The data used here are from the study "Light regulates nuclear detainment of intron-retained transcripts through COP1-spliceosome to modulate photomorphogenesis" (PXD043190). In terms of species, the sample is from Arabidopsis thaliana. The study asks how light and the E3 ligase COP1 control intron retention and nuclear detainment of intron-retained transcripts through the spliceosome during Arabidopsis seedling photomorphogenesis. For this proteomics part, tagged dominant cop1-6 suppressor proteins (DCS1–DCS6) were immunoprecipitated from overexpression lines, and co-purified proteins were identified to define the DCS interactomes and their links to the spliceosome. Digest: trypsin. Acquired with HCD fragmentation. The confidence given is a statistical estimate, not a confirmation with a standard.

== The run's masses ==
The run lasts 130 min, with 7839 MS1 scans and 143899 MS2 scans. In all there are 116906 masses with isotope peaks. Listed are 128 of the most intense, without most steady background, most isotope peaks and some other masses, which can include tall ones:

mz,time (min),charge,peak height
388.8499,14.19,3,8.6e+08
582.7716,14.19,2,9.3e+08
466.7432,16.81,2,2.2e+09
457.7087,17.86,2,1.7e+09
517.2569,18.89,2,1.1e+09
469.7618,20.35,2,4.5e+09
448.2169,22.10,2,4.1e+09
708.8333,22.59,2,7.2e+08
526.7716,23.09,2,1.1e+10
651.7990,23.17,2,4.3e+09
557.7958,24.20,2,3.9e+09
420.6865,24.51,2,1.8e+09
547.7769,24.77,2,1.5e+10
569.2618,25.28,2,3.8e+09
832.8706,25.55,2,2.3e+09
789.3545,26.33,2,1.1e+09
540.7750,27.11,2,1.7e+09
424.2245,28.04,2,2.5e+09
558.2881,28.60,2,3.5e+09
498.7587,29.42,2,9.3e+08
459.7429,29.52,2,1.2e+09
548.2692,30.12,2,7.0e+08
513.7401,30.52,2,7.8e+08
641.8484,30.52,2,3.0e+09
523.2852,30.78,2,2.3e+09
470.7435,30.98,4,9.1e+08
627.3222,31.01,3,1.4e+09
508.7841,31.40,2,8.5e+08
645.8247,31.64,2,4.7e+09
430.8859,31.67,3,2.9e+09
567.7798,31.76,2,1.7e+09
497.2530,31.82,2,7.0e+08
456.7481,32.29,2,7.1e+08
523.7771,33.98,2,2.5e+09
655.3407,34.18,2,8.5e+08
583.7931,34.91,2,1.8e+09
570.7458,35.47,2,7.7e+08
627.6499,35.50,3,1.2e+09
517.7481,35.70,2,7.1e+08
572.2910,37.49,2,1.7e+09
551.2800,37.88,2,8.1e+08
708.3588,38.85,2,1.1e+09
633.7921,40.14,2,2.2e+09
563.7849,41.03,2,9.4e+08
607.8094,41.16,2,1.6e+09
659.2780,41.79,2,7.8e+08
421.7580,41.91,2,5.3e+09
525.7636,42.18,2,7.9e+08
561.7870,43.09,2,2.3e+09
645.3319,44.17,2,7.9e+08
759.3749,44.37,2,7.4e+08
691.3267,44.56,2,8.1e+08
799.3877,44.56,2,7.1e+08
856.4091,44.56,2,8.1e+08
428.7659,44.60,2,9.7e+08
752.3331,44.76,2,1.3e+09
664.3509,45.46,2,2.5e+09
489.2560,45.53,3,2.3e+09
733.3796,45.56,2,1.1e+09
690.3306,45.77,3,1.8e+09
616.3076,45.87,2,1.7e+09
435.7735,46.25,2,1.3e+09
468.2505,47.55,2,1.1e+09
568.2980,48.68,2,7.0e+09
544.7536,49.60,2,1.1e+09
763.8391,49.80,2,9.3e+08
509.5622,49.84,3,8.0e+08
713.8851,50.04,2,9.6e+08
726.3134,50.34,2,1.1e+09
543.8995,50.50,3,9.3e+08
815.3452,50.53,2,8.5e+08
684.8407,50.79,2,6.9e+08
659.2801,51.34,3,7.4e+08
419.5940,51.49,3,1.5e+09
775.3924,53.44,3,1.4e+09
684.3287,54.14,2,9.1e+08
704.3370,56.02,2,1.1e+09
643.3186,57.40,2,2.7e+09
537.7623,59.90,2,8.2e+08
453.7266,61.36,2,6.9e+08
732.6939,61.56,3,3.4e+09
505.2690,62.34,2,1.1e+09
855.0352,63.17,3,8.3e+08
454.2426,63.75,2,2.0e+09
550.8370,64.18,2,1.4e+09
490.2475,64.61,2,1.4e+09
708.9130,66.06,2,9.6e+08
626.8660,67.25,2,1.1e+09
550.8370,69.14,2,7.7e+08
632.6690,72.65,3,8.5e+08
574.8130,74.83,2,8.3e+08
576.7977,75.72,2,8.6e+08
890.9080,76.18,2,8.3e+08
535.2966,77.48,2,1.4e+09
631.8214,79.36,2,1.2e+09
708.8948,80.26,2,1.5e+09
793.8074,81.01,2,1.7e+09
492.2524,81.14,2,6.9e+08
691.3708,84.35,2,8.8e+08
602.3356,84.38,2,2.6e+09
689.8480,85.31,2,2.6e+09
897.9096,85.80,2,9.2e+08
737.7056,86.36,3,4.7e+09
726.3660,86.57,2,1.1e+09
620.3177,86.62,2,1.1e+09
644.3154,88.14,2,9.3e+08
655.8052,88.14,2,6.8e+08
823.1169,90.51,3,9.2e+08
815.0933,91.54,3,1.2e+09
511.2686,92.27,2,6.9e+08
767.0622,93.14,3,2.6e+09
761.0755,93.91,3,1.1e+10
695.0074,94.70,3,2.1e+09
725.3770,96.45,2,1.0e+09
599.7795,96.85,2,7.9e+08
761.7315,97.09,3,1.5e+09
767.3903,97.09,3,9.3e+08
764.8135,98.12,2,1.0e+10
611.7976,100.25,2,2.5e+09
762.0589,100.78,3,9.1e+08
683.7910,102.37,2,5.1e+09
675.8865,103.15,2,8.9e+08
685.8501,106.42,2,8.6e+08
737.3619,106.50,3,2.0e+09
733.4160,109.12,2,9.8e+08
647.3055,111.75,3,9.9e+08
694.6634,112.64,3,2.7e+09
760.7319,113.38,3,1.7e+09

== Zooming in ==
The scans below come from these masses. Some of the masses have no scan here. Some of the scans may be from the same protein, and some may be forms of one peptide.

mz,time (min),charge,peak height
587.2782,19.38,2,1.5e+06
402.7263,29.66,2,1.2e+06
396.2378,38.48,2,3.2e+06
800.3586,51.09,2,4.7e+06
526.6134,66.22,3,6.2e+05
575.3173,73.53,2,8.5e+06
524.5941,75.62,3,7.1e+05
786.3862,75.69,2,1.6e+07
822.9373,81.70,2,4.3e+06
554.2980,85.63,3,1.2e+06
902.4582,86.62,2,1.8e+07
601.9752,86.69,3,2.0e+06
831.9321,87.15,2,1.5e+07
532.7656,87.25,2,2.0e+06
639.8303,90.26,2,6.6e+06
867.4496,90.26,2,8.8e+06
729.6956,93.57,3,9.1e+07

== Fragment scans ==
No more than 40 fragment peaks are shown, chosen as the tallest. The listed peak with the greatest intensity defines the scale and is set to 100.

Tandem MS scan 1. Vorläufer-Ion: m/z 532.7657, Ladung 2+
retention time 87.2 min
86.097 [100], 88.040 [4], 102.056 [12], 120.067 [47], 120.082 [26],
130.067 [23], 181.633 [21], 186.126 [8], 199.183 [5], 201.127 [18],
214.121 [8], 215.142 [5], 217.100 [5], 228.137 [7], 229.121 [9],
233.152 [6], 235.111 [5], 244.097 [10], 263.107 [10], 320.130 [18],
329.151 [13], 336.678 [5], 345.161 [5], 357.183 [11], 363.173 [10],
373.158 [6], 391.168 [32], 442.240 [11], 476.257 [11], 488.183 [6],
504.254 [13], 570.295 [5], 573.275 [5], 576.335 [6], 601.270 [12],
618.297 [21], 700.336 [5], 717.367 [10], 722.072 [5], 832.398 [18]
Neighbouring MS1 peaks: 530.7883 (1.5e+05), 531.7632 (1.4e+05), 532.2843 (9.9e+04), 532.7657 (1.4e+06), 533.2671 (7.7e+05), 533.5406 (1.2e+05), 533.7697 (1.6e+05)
Assigned peaks: immonium L/I = 86.097, immonium D = 88.040, y1-H2O = 102.056, y1 = 120.067, immonium F = 120.082, int. NV-CO = 186.126, int. DI-CO = 201.127, int. NV = 214.121, y2-H2O = 215.142, int. IN = 228.137, int. DI = 229.121, y2 = 233.152, a2 = 235.111, int. DGA = 244.097, b2 = 263.107, b3 = 320.130, int. NVD = 329.151, int. DGAI = 357.183, a4 = 363.173, b4-H2O = 373.158, b4 = 391.168, a5 = 476.257, b5 = 504.254, b6-NH3 = 601.270, b6 = 618.297, b7-NH3 = 700.336, b7 = 717.367, b8 = 832.398
Leading candidate: FDGAINVDIT
Conf.: 99%

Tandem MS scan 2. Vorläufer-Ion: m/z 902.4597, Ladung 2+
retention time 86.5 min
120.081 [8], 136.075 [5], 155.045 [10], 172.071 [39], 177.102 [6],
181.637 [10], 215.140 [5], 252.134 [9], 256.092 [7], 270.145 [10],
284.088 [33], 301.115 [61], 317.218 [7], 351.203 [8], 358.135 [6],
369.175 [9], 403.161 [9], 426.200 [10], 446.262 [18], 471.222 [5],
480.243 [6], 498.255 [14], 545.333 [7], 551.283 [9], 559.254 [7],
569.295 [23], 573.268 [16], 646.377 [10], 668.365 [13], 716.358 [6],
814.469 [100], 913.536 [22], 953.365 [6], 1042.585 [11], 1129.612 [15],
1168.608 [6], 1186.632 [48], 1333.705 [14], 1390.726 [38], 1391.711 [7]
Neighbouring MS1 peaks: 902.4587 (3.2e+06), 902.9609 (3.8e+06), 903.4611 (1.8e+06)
Assigned peaks: immonium F = 120.081, b2-NH3 = 155.045, b2 = 172.071, int. PAT-H2O = 252.134, int. PAT = 270.145, b3-NH3 = 284.088, b3 = 301.115, y3 = 317.218, y4 = 446.262, b5 = 471.222, int. PATVE = 498.255, y5 = 545.333, int. PATVEA = 569.295, y6 = 646.377, y8 = 814.469, y9 = 913.536, y10 = 1042.585, y11 = 1129.612, y12 = 1186.632, y13 = 1333.705, y14 = 1390.726
Leading candidate: GNEIGFGSEVPATVEAVK
Conf.: 99%

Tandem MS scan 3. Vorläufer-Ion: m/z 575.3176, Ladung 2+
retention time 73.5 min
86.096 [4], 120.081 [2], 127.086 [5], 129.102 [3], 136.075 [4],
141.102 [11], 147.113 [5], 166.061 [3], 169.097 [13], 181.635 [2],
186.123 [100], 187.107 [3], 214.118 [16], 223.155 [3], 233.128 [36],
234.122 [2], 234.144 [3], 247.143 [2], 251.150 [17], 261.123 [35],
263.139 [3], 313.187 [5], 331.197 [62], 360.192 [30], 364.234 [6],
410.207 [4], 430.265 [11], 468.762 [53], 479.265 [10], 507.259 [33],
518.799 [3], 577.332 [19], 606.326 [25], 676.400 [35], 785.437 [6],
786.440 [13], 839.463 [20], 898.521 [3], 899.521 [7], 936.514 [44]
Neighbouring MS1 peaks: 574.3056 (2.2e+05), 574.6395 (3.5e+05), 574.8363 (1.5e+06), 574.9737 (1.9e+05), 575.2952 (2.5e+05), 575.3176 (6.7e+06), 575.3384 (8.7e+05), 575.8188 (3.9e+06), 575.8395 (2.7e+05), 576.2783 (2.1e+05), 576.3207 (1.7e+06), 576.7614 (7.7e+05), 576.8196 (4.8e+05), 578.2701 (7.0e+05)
Assigned peaks: immonium F = 120.081, y1-H2O = 129.102, immonium Y = 136.075, y1 = 147.113, a2 = 186.123, b2 = 214.118, int. PY-CO = 233.128, y2 = 234.144, int. VF = 247.143, int. PY = 261.123, int. YV = 263.139, y3-H2O = 313.187, y3 = 331.197, int. VPY = 360.192, int. YVF = 410.207, y4 = 430.265, y8 2+ = 468.762, int. PYVF = 507.259, y5 = 577.332, int. PYVFV = 606.326, y6 = 676.400, y7 = 839.463, y8 = 936.514
Leading candidate: NVPYVFVPSK
Conf.: 99%

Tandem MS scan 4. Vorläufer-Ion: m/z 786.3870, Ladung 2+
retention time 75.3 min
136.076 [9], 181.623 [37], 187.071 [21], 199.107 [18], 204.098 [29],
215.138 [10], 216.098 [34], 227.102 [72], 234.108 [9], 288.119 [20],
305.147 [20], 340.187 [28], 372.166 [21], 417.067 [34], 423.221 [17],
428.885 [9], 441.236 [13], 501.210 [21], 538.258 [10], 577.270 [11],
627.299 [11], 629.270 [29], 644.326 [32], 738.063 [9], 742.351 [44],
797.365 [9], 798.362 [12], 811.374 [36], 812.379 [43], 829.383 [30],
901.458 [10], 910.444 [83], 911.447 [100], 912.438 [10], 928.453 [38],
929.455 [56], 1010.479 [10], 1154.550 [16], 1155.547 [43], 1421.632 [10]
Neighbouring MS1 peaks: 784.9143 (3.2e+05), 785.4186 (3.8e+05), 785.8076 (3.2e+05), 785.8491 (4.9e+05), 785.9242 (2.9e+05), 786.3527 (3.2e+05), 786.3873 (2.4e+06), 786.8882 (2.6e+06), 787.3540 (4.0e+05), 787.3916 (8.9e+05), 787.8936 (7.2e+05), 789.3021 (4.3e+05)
Assigned peaks: immonium Y = 136.076, y2-NH3 = 187.071, int. PE-CO = 199.107, y2 = 204.098, int. IT = 215.138, int. TN = 216.098, int. PE = 227.102, y3-NH3 = 288.119, y3 = 305.147, int. PEI = 340.187, b3 = 372.166, int. PEIT = 441.236, b4 = 501.210, y6-NH3 = 627.299, b5 = 629.270, y6 = 644.326, b6 = 742.351, b7-H2O = 811.374, b7 = 829.383, b8-H2O = 910.444, b8 = 928.453, b10 = 1154.550
Leading candidate: AYHEQLSVPEITNA
Conf.: 99%

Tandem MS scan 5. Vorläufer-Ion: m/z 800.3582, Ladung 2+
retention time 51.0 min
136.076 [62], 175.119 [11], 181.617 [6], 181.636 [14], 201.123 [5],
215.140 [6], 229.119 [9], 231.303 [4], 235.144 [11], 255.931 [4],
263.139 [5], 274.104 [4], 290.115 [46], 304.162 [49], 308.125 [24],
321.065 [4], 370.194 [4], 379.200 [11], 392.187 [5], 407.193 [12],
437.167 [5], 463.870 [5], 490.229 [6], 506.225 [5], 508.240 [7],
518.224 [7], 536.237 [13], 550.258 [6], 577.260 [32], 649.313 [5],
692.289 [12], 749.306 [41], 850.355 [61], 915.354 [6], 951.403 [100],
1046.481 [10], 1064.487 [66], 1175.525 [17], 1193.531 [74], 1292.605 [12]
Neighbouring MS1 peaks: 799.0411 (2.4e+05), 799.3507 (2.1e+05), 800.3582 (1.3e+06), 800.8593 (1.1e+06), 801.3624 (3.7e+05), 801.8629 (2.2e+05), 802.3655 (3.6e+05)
Assigned peaks: immonium Y = 136.076, y1 = 175.119, int. VE-CO = 201.123, int. LT = 215.140, int. VE = 229.119, int. YV-CO = 235.144, int. YV = 263.139, int. TGD = 274.104, b3-H2O = 290.115, y2 = 304.162, b3 = 308.125, a4 = 379.200, b4 = 407.193, y4 = 506.225, a5 = 508.240, b5-H2O = 518.224, b5 = 536.237, y5 = 577.260, y6 = 692.289, y7 = 749.306, y8 = 850.355, y9 = 951.403, y10-H2O = 1046.481, y10 = 1064.487, y11-H2O = 1175.525, y11 = 1193.531, y12 = 1292.605
Leading candidate: GSYVELTTGDASDER
Conf.: 99%

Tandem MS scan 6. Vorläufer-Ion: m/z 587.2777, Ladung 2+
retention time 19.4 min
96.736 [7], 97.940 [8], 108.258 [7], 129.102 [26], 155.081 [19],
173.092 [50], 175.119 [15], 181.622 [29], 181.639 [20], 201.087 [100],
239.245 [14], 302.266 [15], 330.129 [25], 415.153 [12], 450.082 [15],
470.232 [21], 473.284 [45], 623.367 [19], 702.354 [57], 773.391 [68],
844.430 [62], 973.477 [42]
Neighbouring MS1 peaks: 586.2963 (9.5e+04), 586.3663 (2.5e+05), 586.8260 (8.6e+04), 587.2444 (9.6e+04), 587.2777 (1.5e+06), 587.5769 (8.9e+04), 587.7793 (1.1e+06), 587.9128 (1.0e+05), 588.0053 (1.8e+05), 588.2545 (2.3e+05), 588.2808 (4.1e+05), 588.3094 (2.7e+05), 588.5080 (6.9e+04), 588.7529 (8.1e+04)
Assigned peaks: a2 = 173.092, y1 = 175.119, b2 = 201.087, b3 = 330.129, y5 = 473.284, y7 = 702.354, y8 = 773.391, y9 = 844.430, y10 = 973.477
Leading candidate: AEEAANDGGALR
Conf.: 99%

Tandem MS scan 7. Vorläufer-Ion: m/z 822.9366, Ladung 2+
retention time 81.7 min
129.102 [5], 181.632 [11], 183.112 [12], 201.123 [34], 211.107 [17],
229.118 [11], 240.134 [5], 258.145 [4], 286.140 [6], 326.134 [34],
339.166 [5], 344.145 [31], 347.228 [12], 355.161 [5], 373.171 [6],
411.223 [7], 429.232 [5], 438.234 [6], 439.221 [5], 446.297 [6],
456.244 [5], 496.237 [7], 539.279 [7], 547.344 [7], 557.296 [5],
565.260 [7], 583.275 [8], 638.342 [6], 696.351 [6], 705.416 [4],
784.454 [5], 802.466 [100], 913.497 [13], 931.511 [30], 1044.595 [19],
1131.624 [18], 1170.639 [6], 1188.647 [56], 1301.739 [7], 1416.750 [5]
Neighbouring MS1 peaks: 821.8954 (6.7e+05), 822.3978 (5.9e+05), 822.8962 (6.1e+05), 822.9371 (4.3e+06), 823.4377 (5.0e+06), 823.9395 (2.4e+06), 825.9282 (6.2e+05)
Assigned peaks: y1-H2O = 129.102, a2 = 201.123, b2-H2O = 211.107, b2 = 229.118, int. LGS-H2O = 240.134, int. LGS = 258.145, int. DLG = 286.140, b3-H2O = 326.134, b3 = 344.145, y3 = 347.228, int. DLGS = 373.171, b4-H2O = 439.221, y4 = 446.297, int. PGTTV = 456.244, b5-H2O = 496.237, y5 = 547.344, int. PGTTVT = 557.296, b6-H2O = 583.275, b7-H2O = 696.351, y7 = 705.416, y8-H2O = 784.454, y8 = 802.466, y9-H2O = 913.497, y9 = 931.511, y10 = 1044.595, y11 = 1131.624, y12-H2O = 1170.639, y12 = 1188.647, y13 = 1301.739, y14 = 1416.750
Leading candidate: EVDLGSIEPGTTVTVK
Conf.: 99%

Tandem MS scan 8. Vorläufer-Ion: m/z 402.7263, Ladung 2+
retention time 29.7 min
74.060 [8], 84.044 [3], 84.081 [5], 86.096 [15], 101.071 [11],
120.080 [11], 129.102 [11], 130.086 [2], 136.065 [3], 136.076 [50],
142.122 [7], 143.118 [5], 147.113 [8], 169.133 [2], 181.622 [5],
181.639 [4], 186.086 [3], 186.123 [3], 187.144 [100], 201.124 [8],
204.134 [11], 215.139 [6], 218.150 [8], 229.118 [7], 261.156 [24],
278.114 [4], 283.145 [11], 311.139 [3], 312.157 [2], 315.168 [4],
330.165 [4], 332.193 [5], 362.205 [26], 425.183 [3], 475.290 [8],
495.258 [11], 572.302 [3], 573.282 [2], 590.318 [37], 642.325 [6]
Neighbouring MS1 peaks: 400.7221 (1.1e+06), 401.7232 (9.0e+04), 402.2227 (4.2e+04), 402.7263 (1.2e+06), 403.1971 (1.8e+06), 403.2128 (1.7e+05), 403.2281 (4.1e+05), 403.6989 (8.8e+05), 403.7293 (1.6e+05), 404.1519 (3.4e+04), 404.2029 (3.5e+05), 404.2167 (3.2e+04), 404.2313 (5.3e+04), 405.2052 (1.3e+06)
Assigned peaks: a1 = 74.060, immonium K-NH3 = 84.081, immonium L/I = 86.096, y1-H2O = 129.102, y1-NH3 = 130.086, y1 = 147.113, y2-H2O = 186.123, a2 = 187.144, int. ID-CO = 201.124, y2 = 204.134, b2 = 215.139, int. ID = 229.118, y3 = 261.156, b3-H2O = 312.157, b3 = 330.165, y4 = 362.205, y5 = 475.290, y6-H2O = 572.302, y6-NH3 = 573.282, y6 = 590.318
Leading candidate: TIDLTGGK
Conf.: 99%

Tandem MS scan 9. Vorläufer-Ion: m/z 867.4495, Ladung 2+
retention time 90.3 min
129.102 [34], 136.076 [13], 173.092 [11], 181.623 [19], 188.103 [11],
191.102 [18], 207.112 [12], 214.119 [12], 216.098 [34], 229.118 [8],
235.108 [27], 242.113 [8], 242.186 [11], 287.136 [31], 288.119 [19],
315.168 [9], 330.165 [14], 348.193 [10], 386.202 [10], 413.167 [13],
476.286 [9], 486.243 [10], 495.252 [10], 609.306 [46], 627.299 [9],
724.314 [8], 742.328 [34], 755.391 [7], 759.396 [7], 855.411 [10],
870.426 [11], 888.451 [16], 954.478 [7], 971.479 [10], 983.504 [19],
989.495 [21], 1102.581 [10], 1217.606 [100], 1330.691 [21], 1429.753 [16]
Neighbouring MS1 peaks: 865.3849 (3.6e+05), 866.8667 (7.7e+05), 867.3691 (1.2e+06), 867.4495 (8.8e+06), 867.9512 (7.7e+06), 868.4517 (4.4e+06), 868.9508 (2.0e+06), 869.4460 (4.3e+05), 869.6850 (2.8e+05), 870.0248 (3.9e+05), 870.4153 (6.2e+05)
Assigned peaks: immonium Y = 136.076, y2-H2O = 173.092, int. NT-CO = 188.103, y2 = 191.102, a2 = 207.112, int. VN = 214.119, int. NT = 216.098, int. LD = 229.118, b2 = 235.108, int. LK = 242.186, y3-H2O = 287.136, y3-NH3 = 288.119, int. VNT = 315.168, int. TLD = 330.165, b3 = 348.193, y4-H2O = 386.202, int. PDAE = 413.167, b4 = 476.286, b9-H2O 2+ = 486.243, b9 2+ = 495.252, b11 2+ = 609.306, int. PDAETL = 627.299, b7 = 759.396, b8-H2O = 870.426, b8 = 888.451, b9-H2O = 971.479, b9 = 989.495, b10 = 1102.581, b11 = 1217.606, b12 = 1330.691, b13 = 1429.753
Leading candidate: YALKPDAETLDIVNTA
Conf.: 99%

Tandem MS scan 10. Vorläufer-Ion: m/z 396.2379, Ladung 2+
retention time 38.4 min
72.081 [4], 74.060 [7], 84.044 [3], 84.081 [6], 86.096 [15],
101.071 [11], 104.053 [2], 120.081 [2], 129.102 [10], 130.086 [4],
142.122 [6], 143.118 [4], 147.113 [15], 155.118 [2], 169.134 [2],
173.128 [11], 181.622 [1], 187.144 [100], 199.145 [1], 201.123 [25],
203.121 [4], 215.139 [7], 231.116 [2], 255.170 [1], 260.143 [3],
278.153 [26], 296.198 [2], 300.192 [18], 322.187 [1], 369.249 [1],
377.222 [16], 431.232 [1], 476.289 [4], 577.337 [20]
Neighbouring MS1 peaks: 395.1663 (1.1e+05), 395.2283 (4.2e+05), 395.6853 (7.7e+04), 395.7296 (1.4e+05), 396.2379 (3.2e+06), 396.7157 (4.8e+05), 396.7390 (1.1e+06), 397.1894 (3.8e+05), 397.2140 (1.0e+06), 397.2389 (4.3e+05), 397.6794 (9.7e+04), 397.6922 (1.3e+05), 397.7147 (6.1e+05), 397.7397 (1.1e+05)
Assigned peaks: immonium V = 72.081, a1 = 74.060, immonium K-NH3 = 84.081, immonium L/I = 86.096, immonium M = 104.053, y1-H2O = 129.102, y1-NH3 = 130.086, y1 = 147.113, int. TV-CO = 173.128, a2 = 187.144, int. VV = 199.145, int. TV = 201.123, int. VM-CO = 203.121, b2 = 215.139, int. VM = 231.116, y2-H2O = 260.143, y2 = 278.153, int. TVV = 300.192, y3 = 377.222, int. TVVM = 431.232, y4 = 476.289, y5 = 577.337
Leading candidate: TITVVMK
Conf.: 99%

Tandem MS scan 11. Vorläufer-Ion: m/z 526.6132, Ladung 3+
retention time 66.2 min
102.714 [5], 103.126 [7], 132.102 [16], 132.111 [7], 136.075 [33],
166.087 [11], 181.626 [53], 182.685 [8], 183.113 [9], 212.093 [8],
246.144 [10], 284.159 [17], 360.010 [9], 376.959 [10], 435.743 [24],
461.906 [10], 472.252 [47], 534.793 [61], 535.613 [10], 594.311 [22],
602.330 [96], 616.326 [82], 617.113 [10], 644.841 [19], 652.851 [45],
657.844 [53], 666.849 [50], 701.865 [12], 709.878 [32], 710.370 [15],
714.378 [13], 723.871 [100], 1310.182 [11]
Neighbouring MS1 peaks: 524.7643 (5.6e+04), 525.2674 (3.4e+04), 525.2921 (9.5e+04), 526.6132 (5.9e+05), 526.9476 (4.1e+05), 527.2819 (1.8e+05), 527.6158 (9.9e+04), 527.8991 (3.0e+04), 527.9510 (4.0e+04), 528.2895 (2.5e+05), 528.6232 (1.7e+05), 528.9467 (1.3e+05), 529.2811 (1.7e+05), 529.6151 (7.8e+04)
Assigned peaks: y1 = 132.102, immonium Y = 136.075, y2 = 246.144, b7 2+ = 435.743, b4 = 472.252, b9 2+ = 534.793, b10 2+ = 616.326, b11-H2O 2+ = 657.844, b11 2+ = 666.849, b6 = 714.378, b12 2+ = 723.871
Leading candidate: RSLDIERPTYTNL
Conf.: 99%

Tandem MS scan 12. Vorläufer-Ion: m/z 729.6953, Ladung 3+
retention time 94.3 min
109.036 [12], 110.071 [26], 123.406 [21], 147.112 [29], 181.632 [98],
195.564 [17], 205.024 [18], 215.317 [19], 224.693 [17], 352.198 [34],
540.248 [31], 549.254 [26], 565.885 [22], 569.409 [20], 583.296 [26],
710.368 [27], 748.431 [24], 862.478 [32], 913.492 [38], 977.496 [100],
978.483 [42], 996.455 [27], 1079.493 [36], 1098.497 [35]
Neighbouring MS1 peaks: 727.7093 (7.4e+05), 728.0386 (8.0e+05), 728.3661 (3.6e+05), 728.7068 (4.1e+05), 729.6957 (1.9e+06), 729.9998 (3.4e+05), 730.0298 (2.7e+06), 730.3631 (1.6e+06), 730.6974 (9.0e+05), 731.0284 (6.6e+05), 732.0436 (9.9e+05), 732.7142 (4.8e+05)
Assigned peaks: none made
Leading candidate: not identified

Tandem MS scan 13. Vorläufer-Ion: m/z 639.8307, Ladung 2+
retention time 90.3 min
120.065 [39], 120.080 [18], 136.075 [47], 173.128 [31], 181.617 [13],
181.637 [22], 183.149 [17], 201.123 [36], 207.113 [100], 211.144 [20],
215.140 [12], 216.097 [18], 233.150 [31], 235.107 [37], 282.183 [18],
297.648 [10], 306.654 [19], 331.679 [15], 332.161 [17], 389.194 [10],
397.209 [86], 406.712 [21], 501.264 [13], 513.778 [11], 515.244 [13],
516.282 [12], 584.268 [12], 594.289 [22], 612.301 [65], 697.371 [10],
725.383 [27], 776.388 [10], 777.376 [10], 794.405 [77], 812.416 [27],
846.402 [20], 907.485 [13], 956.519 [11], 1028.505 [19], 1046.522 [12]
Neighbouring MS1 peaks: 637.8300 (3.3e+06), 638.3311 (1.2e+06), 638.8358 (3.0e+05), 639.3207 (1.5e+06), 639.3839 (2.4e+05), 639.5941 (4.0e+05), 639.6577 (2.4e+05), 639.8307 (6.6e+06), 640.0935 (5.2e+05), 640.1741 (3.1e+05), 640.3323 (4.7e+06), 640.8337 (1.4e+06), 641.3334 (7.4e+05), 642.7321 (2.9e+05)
Assigned peaks: y1 = 120.065, immonium Y = 136.075, a2 = 207.113, y2-H2O = 215.140, y2 = 233.150, b2 = 235.107, int. PLA = 282.183, b3 = 332.161, int. PLAD = 397.209, b5 = 516.282, int. PLADSQ = 612.301, b8 = 846.402, b10-H2O = 1028.505, b10 = 1046.522
Leading candidate: AYPLADSQLSIT
Conf.: 99%

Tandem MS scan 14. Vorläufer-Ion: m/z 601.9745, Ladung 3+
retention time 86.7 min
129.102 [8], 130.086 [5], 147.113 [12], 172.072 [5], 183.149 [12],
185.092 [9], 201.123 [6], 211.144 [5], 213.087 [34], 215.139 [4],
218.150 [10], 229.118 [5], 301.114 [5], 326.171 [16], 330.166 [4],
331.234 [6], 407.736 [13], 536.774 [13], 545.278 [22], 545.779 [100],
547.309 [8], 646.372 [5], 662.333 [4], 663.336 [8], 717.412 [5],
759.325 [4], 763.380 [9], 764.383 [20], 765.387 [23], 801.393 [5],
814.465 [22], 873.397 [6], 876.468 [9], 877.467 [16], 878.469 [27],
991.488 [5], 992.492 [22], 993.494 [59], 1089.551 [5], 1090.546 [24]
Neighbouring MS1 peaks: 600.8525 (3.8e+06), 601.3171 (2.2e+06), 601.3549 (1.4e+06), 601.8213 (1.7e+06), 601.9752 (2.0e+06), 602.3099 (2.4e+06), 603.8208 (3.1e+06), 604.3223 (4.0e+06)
The same neutral mass as scan 2, in a different charge state and at about the same time. Shared peaks include that scan's b2, b3, y6 and y8.
Assigned peaks: y1-H2O = 129.102, y1-NH3 = 130.086, y1 = 147.113, b2 = 172.072, b3 = 301.114, y8 2+ = 407.736, y6 = 646.372, y7 = 717.412, y8 = 814.465
Leading candidate: GNEIGFGSEVPATVEAVK
Conf.: 90%

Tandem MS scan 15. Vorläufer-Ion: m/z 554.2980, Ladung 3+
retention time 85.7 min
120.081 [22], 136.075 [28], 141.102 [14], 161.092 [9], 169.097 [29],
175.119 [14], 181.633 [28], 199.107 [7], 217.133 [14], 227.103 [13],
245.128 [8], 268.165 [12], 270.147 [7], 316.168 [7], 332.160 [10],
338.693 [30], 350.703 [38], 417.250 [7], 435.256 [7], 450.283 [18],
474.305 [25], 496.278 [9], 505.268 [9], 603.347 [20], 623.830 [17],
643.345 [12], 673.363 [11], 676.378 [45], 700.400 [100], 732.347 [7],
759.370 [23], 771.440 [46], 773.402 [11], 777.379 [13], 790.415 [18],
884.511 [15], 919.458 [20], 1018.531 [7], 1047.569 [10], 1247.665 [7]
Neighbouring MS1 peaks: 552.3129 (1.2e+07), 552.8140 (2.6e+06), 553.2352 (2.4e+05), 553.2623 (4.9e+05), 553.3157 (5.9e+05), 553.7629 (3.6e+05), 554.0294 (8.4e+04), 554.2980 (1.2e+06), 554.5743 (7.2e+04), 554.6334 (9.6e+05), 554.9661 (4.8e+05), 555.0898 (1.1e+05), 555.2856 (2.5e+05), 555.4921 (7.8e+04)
Assigned peaks: immonium Y = 136.075, int. PA-CO = 141.102, a2 = 161.092, int. PA = 169.097, y1 = 175.119, int. TP = 199.107, int. PE = 227.103, y2-NH3 = 245.128, b3-H2O = 270.147, int. PAY = 332.160, y6 2+ = 350.703, y4 = 474.305, y5 = 603.347, y6 = 700.400, b8-H2O = 759.370, y7 = 771.440, b8 = 777.379, y8 = 884.511
Leading candidate: STVGTPAYIAPEVLSR
Conf.: 90%

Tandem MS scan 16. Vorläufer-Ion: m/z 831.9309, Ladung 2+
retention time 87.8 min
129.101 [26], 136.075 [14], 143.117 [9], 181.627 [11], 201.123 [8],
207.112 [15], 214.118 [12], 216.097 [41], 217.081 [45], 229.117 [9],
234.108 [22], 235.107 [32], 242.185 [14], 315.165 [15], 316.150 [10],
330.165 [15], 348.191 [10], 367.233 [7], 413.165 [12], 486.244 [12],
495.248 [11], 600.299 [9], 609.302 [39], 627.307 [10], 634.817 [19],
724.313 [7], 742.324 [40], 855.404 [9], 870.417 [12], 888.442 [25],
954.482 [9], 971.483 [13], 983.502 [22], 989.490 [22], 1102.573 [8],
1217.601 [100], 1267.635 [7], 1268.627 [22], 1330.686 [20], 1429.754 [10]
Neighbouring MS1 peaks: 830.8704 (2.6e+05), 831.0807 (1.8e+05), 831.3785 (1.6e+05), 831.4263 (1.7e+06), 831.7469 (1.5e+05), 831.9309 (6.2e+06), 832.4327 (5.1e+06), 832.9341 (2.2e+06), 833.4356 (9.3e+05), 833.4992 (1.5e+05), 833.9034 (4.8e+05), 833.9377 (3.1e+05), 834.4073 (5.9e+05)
Compared with scan 9, this peptide measures about 71.04 Da lighter. Recurring here: that scan's b8, b9, b9 2+, b10, b11, b11 2+, b12 and b13.
Assigned peaks: immonium Y = 136.075, int. LD-CO = 201.123, a2 = 207.112, int. VN = 214.118, y2-H2O = 216.097, y2-NH3 = 217.081, int. LD = 229.117, y2 = 234.108, b2 = 235.107, int. LK = 242.185, y3-H2O = 315.165, y3-NH3 = 316.150, int. TLD = 330.165, b3 = 348.191, int. PDAE = 413.165, b9-H2O 2+ = 486.244, b9 2+ = 495.248, b11-H2O 2+ = 600.299, b11 2+ = 609.302, b8 = 888.442, b9-H2O = 971.483, b9 = 989.490, b10 = 1102.573, b11 = 1217.601, b12 = 1330.686, b13 = 1429.754
Leading candidate: YALKPDAETLDIVNT
Conf.: 99%

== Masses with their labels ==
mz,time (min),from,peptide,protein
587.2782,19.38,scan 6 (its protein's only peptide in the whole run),AEEAANDGGALR,At4g12980 (rests on one peptide)
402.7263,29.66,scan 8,TIDLTGGK,ER membrane protein complex subunit 2 (A0A7G2EFN1)
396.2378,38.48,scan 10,TITVVMK,hypothetical protein (A0A384KJY5)
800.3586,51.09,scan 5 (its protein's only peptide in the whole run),GSYVELTTGDASDER,NAD(P)-binding domain-containing protein (A0A5S9WTS3) (rests on one peptide)
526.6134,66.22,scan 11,RSLDIERPTYTNL,TUBA5
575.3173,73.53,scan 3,NVPYVFVPSK,Ribosomal protein L7Ae/L30e/S12e/Gadd45 family protein (F4JRD3)
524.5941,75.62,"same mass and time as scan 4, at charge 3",AYHEQLSVPEITNA,TUBA5
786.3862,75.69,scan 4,AYHEQLSVPEITNA,TUBA5
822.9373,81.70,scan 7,EVDLGSIEPGTTVTVK,UCR1-1 (or a close relative)
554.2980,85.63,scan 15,STVGTPAYIAPEVLSR,SRK2G (or a close relative)
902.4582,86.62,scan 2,GNEIGFGSEVPATVEAVK,UCR1-1 (or a close relative)
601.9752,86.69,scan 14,GNEIGFGSEVPATVEAVK,UCR1-1 (or a close relative)
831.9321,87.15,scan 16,YALKPDAETLDIVNT,hypothetical protein (A0A384KJY5)
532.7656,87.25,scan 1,FDGAINVDIT,TUBA5 (or a close relative)
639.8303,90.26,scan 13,AYPLADSQLSIT,Ribosomal protein L7Ae/L30e/S12e/Gadd45 family protein (F4JRD3)
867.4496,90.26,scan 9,YALKPDAETLDIVNTA,hypothetical protein (A0A384KJY5)
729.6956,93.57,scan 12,unassigned,-

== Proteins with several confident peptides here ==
- Scans 1, 4 and 11: 3 peptides of Tubulin alpha-5 chain (TUBA5, B9DHQ0). These scans cover residues 215-227, 244-253 and 281-294 of its 450 residues. 1 of the peptides could also come from a close relative.
- Scans 2, 7 and 14: 2 peptides of Cytochrome b-c1 complex subunit Rieske-1, mitochondrial (UCR1-1, Q94JS0). These scans cover residues 68-85 and 151-166 of its 272 residues. Each could also come from a close relative.
- Scans 3 and 13: 2 peptides of Ribosomal protein L7Ae/L30e/S12e/Gadd45 family protein (At4g12600, F4JRD3). These scans cover residues 10-21 and 132-141 of its 183 residues.
- Scans 9, 10 and 16: 3 peptides of hypothetical protein (At3g17020, A0A384KJY5). These scans cover residues 78-93 and 98-104 of its 163 residues.